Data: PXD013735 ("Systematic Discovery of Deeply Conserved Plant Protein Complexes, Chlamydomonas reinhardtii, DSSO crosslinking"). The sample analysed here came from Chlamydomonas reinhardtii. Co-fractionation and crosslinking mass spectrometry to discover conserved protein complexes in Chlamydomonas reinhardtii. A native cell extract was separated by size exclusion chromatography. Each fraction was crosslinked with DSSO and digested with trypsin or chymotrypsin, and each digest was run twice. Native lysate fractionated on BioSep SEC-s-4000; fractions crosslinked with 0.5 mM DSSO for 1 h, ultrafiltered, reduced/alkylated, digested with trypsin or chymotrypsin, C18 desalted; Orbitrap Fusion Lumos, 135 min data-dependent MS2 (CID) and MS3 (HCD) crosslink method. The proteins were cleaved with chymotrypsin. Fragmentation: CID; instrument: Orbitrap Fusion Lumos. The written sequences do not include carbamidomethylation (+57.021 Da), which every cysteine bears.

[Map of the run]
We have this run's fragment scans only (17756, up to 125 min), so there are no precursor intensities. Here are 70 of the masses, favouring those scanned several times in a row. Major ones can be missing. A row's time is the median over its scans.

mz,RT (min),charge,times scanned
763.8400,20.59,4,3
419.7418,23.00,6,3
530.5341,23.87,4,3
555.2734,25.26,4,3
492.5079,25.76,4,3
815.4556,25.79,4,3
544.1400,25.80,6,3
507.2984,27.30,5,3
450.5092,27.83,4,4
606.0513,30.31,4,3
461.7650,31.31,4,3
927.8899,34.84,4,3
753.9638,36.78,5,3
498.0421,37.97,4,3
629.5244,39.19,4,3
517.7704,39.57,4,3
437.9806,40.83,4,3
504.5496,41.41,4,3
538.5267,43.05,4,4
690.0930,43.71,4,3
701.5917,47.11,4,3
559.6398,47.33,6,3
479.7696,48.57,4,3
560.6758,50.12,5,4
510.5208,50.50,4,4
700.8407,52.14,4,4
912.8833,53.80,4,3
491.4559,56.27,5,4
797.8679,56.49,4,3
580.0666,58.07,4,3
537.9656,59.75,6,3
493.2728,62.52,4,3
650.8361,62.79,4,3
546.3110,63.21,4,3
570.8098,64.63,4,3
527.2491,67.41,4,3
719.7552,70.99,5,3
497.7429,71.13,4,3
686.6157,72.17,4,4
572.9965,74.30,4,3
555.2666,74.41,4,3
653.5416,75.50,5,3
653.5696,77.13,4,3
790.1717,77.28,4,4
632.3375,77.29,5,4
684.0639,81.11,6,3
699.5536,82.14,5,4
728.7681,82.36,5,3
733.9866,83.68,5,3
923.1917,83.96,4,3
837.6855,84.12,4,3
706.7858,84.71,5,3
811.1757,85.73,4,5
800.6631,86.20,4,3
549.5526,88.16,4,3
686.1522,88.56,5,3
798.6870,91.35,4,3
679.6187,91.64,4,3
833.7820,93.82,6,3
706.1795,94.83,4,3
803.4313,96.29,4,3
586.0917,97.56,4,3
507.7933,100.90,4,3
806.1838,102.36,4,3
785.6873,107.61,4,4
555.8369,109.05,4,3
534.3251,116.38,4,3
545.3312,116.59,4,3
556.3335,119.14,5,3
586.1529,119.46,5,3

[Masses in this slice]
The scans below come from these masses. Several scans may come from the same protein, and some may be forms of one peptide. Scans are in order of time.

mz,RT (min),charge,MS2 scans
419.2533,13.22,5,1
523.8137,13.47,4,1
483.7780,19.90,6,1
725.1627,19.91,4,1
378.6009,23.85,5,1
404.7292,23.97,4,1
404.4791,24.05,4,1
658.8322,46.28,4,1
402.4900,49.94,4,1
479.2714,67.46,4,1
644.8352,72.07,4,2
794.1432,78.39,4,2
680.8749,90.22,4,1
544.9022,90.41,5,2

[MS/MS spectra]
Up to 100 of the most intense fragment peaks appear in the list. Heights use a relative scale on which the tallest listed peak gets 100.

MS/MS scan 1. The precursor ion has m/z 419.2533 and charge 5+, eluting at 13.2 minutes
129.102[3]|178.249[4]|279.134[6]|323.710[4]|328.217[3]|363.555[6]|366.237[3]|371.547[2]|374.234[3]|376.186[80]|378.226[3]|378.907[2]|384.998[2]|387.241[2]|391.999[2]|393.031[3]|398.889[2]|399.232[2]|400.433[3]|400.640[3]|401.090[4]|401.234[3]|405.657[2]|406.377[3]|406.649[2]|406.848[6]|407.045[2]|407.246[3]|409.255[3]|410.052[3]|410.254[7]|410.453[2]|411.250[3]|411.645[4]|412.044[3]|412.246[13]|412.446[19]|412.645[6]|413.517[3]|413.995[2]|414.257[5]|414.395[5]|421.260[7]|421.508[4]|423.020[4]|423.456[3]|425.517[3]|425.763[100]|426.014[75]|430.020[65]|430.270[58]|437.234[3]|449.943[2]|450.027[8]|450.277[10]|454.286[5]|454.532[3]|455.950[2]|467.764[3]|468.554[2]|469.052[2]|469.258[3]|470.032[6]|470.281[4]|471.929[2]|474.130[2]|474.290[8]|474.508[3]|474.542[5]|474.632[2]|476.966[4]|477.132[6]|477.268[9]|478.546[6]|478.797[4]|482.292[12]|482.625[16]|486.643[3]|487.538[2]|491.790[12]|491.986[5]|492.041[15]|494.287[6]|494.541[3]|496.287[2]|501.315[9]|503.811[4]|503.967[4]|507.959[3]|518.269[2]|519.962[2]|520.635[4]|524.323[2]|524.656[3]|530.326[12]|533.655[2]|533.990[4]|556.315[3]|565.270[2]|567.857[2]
Labelled peaks: nothing assigned
Rank 1: unassigned

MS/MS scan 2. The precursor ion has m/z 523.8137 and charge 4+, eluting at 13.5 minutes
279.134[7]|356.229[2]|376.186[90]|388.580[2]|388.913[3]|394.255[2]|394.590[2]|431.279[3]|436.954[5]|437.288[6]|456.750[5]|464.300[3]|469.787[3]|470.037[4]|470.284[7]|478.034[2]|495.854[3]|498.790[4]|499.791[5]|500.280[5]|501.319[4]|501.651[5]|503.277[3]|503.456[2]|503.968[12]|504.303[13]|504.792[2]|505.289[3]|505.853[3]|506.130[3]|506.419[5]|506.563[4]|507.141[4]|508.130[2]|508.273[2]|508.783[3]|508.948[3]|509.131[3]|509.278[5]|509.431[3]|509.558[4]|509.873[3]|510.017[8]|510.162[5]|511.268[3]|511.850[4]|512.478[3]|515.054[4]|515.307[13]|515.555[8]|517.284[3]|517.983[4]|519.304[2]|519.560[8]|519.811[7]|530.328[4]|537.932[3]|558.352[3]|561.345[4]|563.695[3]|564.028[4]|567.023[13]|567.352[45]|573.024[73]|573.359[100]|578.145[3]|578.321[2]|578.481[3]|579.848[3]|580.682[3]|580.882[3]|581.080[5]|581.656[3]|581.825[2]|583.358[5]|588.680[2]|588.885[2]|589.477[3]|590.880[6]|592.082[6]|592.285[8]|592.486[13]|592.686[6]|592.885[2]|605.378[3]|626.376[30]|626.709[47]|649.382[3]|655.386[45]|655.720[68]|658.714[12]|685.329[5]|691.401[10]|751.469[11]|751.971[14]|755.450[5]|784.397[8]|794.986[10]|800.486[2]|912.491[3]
Labelled peaks: y2 = 279.134; y3 = 376.186; y6 = 685.329; y7 = 784.397; y8 = 912.491; y8²⁺ = 456.750; y13²⁺ = 691.401; y14²⁺ = 755.450; y14³⁺ = 503.968; y18³⁺ = 626.376; y18⁴⁺ = 470.037; y19³⁺ = 655.386; b6 = 583.358; b7²⁺ = 356.229; b12²⁺ = 590.880; b12³⁺ = 394.255; b13³⁺ = 436.954; b17³⁺ = 573.024; b18³⁺ = 605.378; p-NH3⁴⁺ = 519.560; b12³⁺ 13C = 394.590; b13³⁺ 13C = 437.288; y18⁴⁺ 13C = 470.284; y14³⁺ 13C = 504.303; p-NH3⁴⁺ 13C = 519.811; b17³⁺ 13C = 573.359; y18³⁺ 13C = 626.709; y19³⁺ 13C = 655.720
Rank 1: KSPAAKKAAKAKKVATHPPY
Estimated probability: 90%
Alternative assignments: n/a

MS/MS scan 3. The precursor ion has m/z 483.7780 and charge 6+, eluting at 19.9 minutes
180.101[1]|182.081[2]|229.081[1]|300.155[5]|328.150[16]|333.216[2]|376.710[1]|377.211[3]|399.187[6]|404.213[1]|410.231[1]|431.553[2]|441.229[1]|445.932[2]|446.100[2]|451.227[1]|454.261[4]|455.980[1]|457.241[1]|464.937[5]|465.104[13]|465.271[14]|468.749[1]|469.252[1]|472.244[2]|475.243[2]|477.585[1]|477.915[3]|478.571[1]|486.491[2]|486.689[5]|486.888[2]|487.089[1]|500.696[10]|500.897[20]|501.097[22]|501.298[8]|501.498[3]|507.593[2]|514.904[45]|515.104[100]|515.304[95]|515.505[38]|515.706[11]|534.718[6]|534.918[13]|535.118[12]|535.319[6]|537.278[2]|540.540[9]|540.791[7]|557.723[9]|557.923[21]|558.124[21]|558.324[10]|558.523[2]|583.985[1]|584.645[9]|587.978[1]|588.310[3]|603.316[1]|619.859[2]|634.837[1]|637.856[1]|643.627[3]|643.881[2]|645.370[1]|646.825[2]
Labelled peaks: y1 = 182.081; y28⁶⁺ = 464.937; b2 = 229.081; b3 = 328.150; b4 = 399.187; a3 = 300.155; y28⁶⁺ 13C = 465.104; y28⁶⁺ 13C2 = 465.271
Rank 1: [+42.0106]-ADVAAPAPAKSPAAKKAAKAKKVATHPPY
Estimated probability: 60%
Alternative assignments: n/a

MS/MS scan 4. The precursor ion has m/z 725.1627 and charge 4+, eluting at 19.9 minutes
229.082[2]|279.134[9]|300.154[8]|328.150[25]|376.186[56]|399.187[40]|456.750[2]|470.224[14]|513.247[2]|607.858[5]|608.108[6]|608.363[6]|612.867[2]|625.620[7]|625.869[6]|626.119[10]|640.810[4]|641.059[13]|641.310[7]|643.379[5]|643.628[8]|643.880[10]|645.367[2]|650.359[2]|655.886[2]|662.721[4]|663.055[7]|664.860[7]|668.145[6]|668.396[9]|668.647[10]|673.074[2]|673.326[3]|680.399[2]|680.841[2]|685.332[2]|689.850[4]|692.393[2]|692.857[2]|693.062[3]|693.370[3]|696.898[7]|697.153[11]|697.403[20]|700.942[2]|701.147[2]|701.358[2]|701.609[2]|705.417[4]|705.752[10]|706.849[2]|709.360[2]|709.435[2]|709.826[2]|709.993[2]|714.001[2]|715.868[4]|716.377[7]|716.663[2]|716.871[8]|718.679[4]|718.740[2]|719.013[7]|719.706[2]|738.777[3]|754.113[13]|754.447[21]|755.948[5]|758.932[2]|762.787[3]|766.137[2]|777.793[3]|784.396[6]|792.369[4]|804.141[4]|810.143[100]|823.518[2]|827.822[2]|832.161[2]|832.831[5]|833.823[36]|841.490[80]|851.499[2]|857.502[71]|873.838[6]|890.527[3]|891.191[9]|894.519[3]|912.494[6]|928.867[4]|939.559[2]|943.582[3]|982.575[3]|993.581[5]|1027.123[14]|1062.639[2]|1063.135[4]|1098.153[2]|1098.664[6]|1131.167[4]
Relative to scan 2, this peptide measures about 805.40 Da heavier. The peaks in common include scan 2's y2, y3, y6, y7, y8 and y8²⁺. Moved by the same mass, divided by the ion's charge: that scan's b7²⁺ to 758.932 (b16²⁺ here), b12²⁺ to 993.581 (b21²⁺ here), b12³⁺ to 662.721 (b21³⁺ here), b13³⁺ to 705.417 (b22³⁺ here), b17³⁺ to 841.490 (b26³⁺ here).
Labelled peaks: y2 = 279.134; y3 = 376.186; y4 = 513.247; y6 = 685.332; y7 = 784.396; y8 = 912.494; y8²⁺ = 456.750; y12²⁺ = 655.886; y17²⁺ = 890.527; y19²⁺ = 982.575; y22³⁺ = 754.113; y23³⁺ = 777.793; y24³⁺ = 810.143; y25³⁺ = 833.823; y26³⁺ = 857.502; y26⁴⁺ = 643.379; y27⁴⁺ = 668.145; y28³⁺ = 928.867; y28⁴⁺ = 696.898; b2 = 229.082; b3 = 328.150; b4 = 399.187; b5 = 470.224; b16²⁺ = 758.932; b21²⁺ = 993.581; b21³⁺ = 662.721; b22³⁺ = 705.417; b26³⁺ = 841.490; b27³⁺ = 873.838; b23-H2O²⁺ = 1098.153; a3 = 300.154; y26⁴⁺ 13C = 643.628; y26⁴⁺ 13C2 = 643.880; b21³⁺ 13C = 663.055; y27⁴⁺ 13C = 668.396; y27⁴⁺ 13C2 = 668.647; y28⁴⁺ 13C = 697.153; y28⁴⁺ 13C2 = 697.403; b22³⁺ 13C = 705.752; y22³⁺ 13C = 754.447
Rank 1: [+42.0106]-ADVAAPAPAKSPAAKKAAKAKKVATHPPY
Estimated probability: 99%
Alternative assignments: n/a

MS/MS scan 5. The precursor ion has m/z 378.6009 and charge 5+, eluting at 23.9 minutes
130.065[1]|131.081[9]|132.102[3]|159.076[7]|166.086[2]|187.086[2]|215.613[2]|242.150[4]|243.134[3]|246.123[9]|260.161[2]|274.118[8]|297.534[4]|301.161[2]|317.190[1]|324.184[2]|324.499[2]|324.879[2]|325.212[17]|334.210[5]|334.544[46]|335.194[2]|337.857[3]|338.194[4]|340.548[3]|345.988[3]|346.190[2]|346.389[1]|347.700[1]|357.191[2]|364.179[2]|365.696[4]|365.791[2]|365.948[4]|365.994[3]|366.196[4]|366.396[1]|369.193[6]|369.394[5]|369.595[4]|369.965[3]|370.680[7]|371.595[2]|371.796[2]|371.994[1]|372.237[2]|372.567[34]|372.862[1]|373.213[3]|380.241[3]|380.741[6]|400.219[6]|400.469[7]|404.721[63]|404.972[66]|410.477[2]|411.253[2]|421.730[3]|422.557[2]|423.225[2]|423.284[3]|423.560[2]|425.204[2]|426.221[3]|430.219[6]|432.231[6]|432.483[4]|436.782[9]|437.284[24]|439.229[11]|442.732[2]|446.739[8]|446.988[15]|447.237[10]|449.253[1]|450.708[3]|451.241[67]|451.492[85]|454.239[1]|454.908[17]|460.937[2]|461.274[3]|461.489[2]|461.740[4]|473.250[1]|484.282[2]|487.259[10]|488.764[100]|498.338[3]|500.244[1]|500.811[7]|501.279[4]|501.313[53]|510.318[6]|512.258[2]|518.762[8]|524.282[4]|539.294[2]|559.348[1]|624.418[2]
Labelled peaks: nothing assigned
Rank 1: no peptide assigned

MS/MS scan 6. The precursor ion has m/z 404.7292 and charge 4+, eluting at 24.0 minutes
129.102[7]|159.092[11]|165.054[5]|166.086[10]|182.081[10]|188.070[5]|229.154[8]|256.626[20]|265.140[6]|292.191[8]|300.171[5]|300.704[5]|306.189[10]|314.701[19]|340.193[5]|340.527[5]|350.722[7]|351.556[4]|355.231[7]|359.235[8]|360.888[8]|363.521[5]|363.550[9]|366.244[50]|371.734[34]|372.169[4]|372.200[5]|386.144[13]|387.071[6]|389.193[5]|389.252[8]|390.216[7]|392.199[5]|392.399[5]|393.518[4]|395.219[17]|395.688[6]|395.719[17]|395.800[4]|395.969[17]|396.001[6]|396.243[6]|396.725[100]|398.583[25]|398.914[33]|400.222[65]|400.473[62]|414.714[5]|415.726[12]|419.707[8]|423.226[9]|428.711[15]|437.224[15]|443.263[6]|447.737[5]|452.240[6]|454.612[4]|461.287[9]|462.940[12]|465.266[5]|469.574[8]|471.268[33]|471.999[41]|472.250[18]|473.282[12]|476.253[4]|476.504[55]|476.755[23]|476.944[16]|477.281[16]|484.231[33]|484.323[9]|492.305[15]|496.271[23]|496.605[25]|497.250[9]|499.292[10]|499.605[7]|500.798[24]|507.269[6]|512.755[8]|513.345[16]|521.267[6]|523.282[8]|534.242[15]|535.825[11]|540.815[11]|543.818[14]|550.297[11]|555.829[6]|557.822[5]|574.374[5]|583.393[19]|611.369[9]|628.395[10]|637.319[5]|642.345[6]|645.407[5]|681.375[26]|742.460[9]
Labelled peaks: y3 = 461.287; y4 = 574.374; y5 = 645.407; y6 = 742.460; y6²⁺ = 371.734; y10²⁺ = 543.818; y12⁴⁺ = 340.193; y13³⁺ = 496.271; b4²⁺ = 265.140; b8²⁺ = 437.224; b10²⁺ = 521.267; b4-NH3²⁺ = 256.626; b7-NH3²⁺ = 372.169; b8-NH3²⁺ = 428.711; b10-NH3²⁺ = 512.755; p-NH3⁴⁺ = 400.222; imm(W) = 159.092; p-NH3⁴⁺ 13C = 400.473; y13³⁺ 13C = 496.605
Rank 1: KERDGSSIPAIKKW via the M+1 peak
Estimated probability: 90%
Alternative assignments: n/a

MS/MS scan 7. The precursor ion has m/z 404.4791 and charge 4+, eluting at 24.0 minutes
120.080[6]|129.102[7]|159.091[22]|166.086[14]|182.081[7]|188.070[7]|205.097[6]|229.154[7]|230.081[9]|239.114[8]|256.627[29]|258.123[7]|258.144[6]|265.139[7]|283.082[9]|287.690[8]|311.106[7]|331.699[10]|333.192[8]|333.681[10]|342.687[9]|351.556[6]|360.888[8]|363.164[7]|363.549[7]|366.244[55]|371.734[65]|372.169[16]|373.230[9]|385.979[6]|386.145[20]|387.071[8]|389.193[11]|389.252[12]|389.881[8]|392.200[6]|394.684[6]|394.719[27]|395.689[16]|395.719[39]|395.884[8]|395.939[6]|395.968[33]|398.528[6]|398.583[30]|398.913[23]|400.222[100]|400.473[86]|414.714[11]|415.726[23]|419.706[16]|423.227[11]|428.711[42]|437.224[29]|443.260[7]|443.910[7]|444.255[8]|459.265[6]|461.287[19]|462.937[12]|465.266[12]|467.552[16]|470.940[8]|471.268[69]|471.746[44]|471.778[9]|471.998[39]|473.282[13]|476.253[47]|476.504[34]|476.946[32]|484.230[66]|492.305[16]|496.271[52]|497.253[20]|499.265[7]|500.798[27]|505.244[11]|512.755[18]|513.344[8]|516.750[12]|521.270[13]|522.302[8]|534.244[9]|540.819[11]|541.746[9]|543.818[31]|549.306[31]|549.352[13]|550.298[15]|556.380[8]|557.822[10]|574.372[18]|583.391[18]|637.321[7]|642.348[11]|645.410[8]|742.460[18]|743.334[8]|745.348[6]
Labelled peaks: y1 = 205.097; y2 = 333.192; y3 = 461.287; y4 = 574.372; y4²⁺ = 287.690; y5 = 645.410; y6 = 742.460; y6²⁺ = 371.734; y10²⁺ = 543.818; y13³⁺ = 496.271; b2 = 258.144; b4²⁺ = 265.139; b8²⁺ = 437.224; b10²⁺ = 521.270; b13³⁺ = 470.940; b4-NH3²⁺ = 256.627; b7-NH3 = 743.334; b7-NH3²⁺ = 372.169; b8-NH3²⁺ = 428.711; b10-NH3²⁺ = 512.755; p-NH3⁴⁺ = 400.222; imm(W) = 159.091; p-NH3⁴⁺ 13C = 400.473
Rank 1: KERDGSSIPAIKKW
Estimated probability: 99%
Alternative assignments: n/a

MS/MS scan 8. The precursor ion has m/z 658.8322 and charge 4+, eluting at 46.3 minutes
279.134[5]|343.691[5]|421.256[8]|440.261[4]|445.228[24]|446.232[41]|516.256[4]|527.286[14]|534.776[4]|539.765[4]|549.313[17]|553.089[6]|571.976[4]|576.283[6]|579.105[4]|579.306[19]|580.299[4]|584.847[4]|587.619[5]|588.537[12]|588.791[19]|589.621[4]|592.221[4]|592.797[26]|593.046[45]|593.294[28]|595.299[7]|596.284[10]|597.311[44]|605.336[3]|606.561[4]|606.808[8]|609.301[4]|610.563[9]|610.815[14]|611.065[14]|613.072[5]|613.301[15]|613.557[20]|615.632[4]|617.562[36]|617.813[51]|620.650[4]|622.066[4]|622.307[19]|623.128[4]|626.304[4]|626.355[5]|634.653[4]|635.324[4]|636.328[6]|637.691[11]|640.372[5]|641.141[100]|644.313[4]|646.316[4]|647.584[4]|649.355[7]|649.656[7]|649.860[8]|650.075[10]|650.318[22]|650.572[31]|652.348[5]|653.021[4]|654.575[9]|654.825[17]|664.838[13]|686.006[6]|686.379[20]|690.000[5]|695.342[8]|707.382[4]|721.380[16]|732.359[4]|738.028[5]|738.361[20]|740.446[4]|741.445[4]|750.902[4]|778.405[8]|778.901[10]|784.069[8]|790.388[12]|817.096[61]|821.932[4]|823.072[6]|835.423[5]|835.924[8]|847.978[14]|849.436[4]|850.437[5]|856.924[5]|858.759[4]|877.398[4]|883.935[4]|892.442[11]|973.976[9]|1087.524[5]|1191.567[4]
Labelled peaks: y3 = 421.256; y4 = 549.313; y5 = 686.379; y5²⁺ = 343.691; y6 = 849.436; y9 = 1191.567; y9²⁺ = 596.284; y12²⁺ = 738.361; y14²⁺ = 877.398; b8²⁺ = 440.261; b10²⁺ = 579.306; b11²⁺ = 636.328; b12²⁺ = 664.838; b13²⁺ = 721.380; b14²⁺ = 778.405; b15²⁺ = 835.423; b16²⁺ = 892.442; b16³⁺ = 595.299; b17²⁺ = 973.976; b17³⁺ = 649.656; b18³⁺ = 695.342; b19³⁺ = 738.028; b21³⁺ = 823.072; y10-NH3²⁺ = 644.313; b16-NH3²⁺ = 883.935; p-NH3⁴⁺ = 654.575; p-NH3⁴⁺ 13C = 654.825; b14²⁺ 13C = 778.901; b15²⁺ 13C = 835.924
Rank 1: RARVPGIEYDNGLNNNYHQRVF
Estimated probability: 99%
Alternative assignments: n/a

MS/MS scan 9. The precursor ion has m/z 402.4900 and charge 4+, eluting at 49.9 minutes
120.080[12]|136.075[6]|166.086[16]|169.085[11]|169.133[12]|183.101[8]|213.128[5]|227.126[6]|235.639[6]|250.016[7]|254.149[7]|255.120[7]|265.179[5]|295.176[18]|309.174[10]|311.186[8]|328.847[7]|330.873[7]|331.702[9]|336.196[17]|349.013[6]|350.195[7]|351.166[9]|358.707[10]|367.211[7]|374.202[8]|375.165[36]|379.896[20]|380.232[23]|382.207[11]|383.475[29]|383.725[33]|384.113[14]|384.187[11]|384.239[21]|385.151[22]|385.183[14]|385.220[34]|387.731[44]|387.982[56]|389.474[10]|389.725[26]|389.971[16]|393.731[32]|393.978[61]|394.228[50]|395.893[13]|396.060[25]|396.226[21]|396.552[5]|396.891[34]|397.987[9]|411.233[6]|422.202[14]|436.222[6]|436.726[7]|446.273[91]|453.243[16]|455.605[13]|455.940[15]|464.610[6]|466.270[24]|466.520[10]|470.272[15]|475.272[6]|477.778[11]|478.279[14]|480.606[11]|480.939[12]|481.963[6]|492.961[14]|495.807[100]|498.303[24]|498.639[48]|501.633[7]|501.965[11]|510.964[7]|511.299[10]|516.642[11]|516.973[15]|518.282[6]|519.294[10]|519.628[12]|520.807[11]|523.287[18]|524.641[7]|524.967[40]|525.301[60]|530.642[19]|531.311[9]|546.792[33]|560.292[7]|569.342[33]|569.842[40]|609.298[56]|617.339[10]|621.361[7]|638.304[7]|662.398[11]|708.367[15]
Labelled peaks: y4 = 523.287; y7²⁺ = 446.273; y8²⁺ = 495.807; y8³⁺ = 330.873; y9²⁺ = 569.342; y9³⁺ = 379.896; y11³⁺ = 455.605; y12³⁺ = 498.303; b4 = 470.272; b4²⁺ = 235.639; b5 = 617.339; b5²⁺ = 309.174; b6²⁺ = 358.707; b4-NH3 = 453.243; b4-NH3²⁺ = 227.126; b6-NH3²⁺ = 350.195; b8-NH3²⁺ = 477.778; p-H2O⁴⁺ = 397.987; imm(F) = 120.080; imm(Y) = 136.075; y9³⁺ 13C = 380.232; y11³⁺ 13C = 455.940; y9²⁺ 13C = 569.842
Rank 1: NKLNFVRVINKVY
Estimated probability: 90%
Alternative assignments: n/a

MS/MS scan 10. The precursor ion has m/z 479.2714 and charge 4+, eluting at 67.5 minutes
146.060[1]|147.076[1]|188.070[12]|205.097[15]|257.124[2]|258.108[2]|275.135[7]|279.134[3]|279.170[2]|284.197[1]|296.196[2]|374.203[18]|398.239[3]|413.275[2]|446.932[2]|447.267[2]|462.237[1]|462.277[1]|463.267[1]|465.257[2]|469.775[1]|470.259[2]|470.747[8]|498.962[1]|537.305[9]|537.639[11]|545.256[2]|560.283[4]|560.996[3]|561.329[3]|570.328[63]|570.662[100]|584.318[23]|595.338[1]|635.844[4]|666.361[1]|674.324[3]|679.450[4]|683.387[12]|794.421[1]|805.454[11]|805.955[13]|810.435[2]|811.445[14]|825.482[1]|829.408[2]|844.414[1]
Labelled peaks: y1 = 205.097; b12³⁺ = 446.932; b14³⁺ = 498.962; b15²⁺ = 805.454; b15³⁺ = 537.305; b16³⁺ = 570.328; internal ILG = 284.197; b12³⁺ 13C = 447.267; b15³⁺ 13C = 537.639; b16³⁺ 13C = 570.662; b15²⁺ 13C = 805.955
Rank 1: TTDKTRRGVPILGVDVW via the M+1 peak
Estimated probability: 60%
Alternative assignments: n/a

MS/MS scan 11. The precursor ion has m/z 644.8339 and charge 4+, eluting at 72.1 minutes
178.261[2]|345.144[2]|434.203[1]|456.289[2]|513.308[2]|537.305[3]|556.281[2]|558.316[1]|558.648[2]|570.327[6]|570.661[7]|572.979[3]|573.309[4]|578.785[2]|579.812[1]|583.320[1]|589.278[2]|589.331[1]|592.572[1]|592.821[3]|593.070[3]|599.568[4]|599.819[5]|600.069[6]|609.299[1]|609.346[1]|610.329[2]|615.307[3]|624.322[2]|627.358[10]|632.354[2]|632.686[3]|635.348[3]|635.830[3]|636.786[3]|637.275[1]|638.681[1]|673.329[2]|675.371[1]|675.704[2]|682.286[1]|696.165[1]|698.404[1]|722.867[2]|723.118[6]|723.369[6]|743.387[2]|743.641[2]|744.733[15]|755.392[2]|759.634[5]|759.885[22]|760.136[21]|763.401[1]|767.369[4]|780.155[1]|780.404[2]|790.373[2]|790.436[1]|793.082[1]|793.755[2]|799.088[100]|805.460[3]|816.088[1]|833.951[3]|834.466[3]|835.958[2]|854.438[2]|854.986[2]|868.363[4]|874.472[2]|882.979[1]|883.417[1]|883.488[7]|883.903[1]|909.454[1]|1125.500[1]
Labelled peaks: y2 = 345.144; y5 = 682.286; y6 = 868.363; b13²⁺ = 698.404; b15²⁺ = 805.460; b15³⁺ = 537.305; b16²⁺ = 854.986; b16³⁺ = 570.327; b17³⁺ = 632.354; b18³⁺ = 675.371; b20³⁺ = 744.733; b21³⁺ = 799.088; b16³⁺ 13C = 570.661; b17³⁺ 13C = 632.686; b18³⁺ 13C = 675.704
Rank 1: TTDKTRRGVPILGVDVWEHAYY
Estimated probability: 90%
Alternative assignments: n/a

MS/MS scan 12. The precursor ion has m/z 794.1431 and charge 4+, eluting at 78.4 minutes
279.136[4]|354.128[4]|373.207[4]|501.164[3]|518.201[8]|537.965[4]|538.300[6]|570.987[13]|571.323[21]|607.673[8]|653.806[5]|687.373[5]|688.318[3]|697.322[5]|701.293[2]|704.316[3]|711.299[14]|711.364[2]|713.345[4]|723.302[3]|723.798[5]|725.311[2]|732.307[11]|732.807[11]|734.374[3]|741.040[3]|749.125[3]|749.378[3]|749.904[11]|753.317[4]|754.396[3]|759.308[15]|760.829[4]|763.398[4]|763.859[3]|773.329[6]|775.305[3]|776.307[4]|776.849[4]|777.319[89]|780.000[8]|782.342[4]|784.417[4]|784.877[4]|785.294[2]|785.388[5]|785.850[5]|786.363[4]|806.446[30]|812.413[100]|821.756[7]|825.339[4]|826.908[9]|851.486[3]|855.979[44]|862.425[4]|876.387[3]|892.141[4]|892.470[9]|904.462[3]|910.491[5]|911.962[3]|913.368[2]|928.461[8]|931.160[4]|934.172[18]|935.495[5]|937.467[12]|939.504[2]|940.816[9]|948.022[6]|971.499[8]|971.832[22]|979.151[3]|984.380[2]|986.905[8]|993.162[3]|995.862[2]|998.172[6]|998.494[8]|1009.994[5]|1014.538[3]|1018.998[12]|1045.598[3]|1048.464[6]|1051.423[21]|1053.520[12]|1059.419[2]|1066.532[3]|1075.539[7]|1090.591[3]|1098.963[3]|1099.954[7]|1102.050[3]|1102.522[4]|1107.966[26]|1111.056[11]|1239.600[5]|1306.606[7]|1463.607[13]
Labelled peaks: y3 = 354.128; y4 = 501.164; y6 = 711.299; y7 = 825.339; y13 = 1463.607; b14²⁺ = 749.904; b15²⁺ = 806.446; b15³⁺ = 537.965; b16²⁺ = 855.979; b16³⁺ = 570.987; b18²⁺ = 948.022; b23³⁺ = 821.756; b26³⁺ = 940.816; b27³⁺ = 979.151; b28³⁺ = 998.172; b18-NH3²⁺ = 939.504; b15³⁺ 13C = 538.300; b16³⁺ 13C = 571.323
Rank 1: VVRPQESGKGFELAIVPSPNQDNPLM[+15.9949]DGY
Estimated probability: 90%
Alternative assignments: n/a

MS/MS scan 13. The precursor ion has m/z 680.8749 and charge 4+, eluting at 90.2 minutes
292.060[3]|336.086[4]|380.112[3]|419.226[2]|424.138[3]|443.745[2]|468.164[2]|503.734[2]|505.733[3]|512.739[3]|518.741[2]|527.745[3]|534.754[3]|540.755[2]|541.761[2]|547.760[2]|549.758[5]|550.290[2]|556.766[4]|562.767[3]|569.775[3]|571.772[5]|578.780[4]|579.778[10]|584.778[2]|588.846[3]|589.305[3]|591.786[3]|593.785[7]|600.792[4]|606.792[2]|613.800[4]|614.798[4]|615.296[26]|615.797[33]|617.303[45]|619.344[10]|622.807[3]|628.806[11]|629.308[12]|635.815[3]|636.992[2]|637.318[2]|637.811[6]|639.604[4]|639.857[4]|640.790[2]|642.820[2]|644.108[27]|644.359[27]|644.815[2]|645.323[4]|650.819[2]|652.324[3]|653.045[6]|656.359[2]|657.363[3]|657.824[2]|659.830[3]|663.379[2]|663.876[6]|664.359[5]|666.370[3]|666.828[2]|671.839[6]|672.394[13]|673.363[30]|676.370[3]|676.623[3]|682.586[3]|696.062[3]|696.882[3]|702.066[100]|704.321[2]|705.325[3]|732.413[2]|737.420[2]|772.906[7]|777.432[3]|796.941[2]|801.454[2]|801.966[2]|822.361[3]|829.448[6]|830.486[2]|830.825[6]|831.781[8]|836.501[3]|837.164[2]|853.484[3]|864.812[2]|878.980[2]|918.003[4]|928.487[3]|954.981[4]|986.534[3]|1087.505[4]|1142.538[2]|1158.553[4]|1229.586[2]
Labelled peaks: y10²⁺ = 588.846; y12²⁺ = 696.882; y14²⁺ = 796.941; y15²⁺ = 853.484; y16²⁺ = 918.003; y18³⁺ = 702.066; y20³⁺ = 777.432; y21³⁺ = 831.781; b5 = 617.303; b7²⁺ = 443.745; b13²⁺ = 772.906; b14²⁺ = 829.448; b15²⁺ = 878.980; b17²⁺ = 986.534; y6-NH3 = 732.413; y11-H2O²⁺ = 644.359; b11-NH3²⁺ = 656.359; a5 = 589.305; p-H2O⁴⁺ = 676.370; p-NH3⁴⁺ = 676.623
Rank 1: ARYPELRELSLSEIVSQIGTRRF
Estimated probability: 99%
Alternative assignments: n/a

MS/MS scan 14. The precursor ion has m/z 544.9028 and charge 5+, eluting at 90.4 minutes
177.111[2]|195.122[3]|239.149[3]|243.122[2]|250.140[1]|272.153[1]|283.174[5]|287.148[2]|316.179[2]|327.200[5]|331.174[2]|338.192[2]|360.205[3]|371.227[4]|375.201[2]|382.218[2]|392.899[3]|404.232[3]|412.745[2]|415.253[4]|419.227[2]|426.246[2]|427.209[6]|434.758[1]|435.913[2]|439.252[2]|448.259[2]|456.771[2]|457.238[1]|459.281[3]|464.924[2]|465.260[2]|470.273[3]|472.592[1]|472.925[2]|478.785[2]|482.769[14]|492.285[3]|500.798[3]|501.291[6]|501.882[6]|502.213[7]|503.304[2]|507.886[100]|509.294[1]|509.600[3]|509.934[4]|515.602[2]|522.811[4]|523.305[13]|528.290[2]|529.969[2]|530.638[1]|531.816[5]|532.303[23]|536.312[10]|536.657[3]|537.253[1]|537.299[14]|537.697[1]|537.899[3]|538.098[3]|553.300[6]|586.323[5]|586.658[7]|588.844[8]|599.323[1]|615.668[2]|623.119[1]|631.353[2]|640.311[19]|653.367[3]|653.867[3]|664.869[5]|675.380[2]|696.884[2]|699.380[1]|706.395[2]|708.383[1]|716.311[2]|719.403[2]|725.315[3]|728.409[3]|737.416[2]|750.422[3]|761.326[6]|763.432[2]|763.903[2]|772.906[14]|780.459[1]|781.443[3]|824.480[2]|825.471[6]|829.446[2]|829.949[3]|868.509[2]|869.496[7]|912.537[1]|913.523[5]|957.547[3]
Same neutral mass as scan 13, in a different charge state and at about the same time. The peaks in common include that scan's b13²⁺, b14²⁺, y10²⁺ and y12²⁺.
Labelled peaks: y7²⁺ = 439.252; y8²⁺ = 482.769; y9²⁺ = 532.303; y10²⁺ = 588.844; y10³⁺ = 392.899; y11²⁺ = 653.367; y11³⁺ = 435.913; y12²⁺ = 696.884; y12³⁺ = 464.924; b11²⁺ = 664.869; b12²⁺ = 708.383; b12³⁺ = 472.592; b13²⁺ = 772.906; b13³⁺ = 515.602; b14²⁺ = 829.446; b14³⁺ = 553.300; b15³⁺ = 586.323; b10-H2O²⁺ = 599.323; b12-H2O²⁺ = 699.380; b13-H2O²⁺ = 763.903; y12³⁺ 13C = 465.260; b12³⁺ 13C = 472.925; b15³⁺ 13C = 586.658; y11²⁺ 13C = 653.867; b14²⁺ 13C = 829.949
Rank 1: ARYPELRELSLSEIVSQIGTRRF
Estimated probability: 90%
Alternative assignments: n/a

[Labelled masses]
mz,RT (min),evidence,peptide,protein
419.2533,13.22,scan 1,unknown,-
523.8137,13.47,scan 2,KSPAAKKAAKAKKVATHPPY,ch1
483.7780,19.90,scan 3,[+42.0106]-ADVAAPAPAKSPAAKKAAKAKKVATHPPY (uncertain),"ch1, if the peptide is right"
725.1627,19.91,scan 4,[+42.0106]-ADVAAPAPAKSPAAKKAAKAKKVATHPPY,ch1
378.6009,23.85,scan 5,unknown,-
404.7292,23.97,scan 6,KERDGSSIPAIKKW via the M+1 peak,ch1
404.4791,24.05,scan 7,KERDGSSIPAIKKW,ch1
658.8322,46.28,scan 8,RARVPGIEYDNGLNNNYHQRVF,Peptidase M11 gametolysin domain-containing protein (A0A2K3DP12)
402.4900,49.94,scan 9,NKLNFVRVINKVY,Peptidase M11 gametolysin domain-containing protein (A0A2K3DP12)
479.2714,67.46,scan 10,TTDKTRRGVPILGVDVW via the M+1 peak (uncertain),"MSD3, if the peptide is right"
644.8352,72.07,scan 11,TTDKTRRGVPILGVDVWEHAYY,MSD3
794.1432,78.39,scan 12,VVRPQESGKGFELAIVPSPNQDNPLM[+15.9949]DGY,MSD3
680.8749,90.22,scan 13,ARYPELRELSLSEIVSQIGTRRF,MSD3
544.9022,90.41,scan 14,ARYPELRELSLSEIVSQIGTRRF,MSD3

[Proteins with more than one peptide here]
- Scans 2, 4, 6 and 7: 3 peptides of Histone H1 (ch1, Q39576). These scans cover residues 2-30 and 42-55 of its 232 residues. Scan 3 may belong here too.
- Scans 8 and 9: 2 peptides of Peptidase M11 gametolysin domain-containing protein (CHLRE_06g278165v5, A0A2K3DP12). These scans cover residues 294-306 and 536-557 of its 735 residues.
- Scans 11, 12, 13 and 14: 3 peptides of superoxide dismutase (MSD3, A8J3M8). These scans cover residues 86-108 and 197-247 of its 287 residues. Scan 10 may belong here too.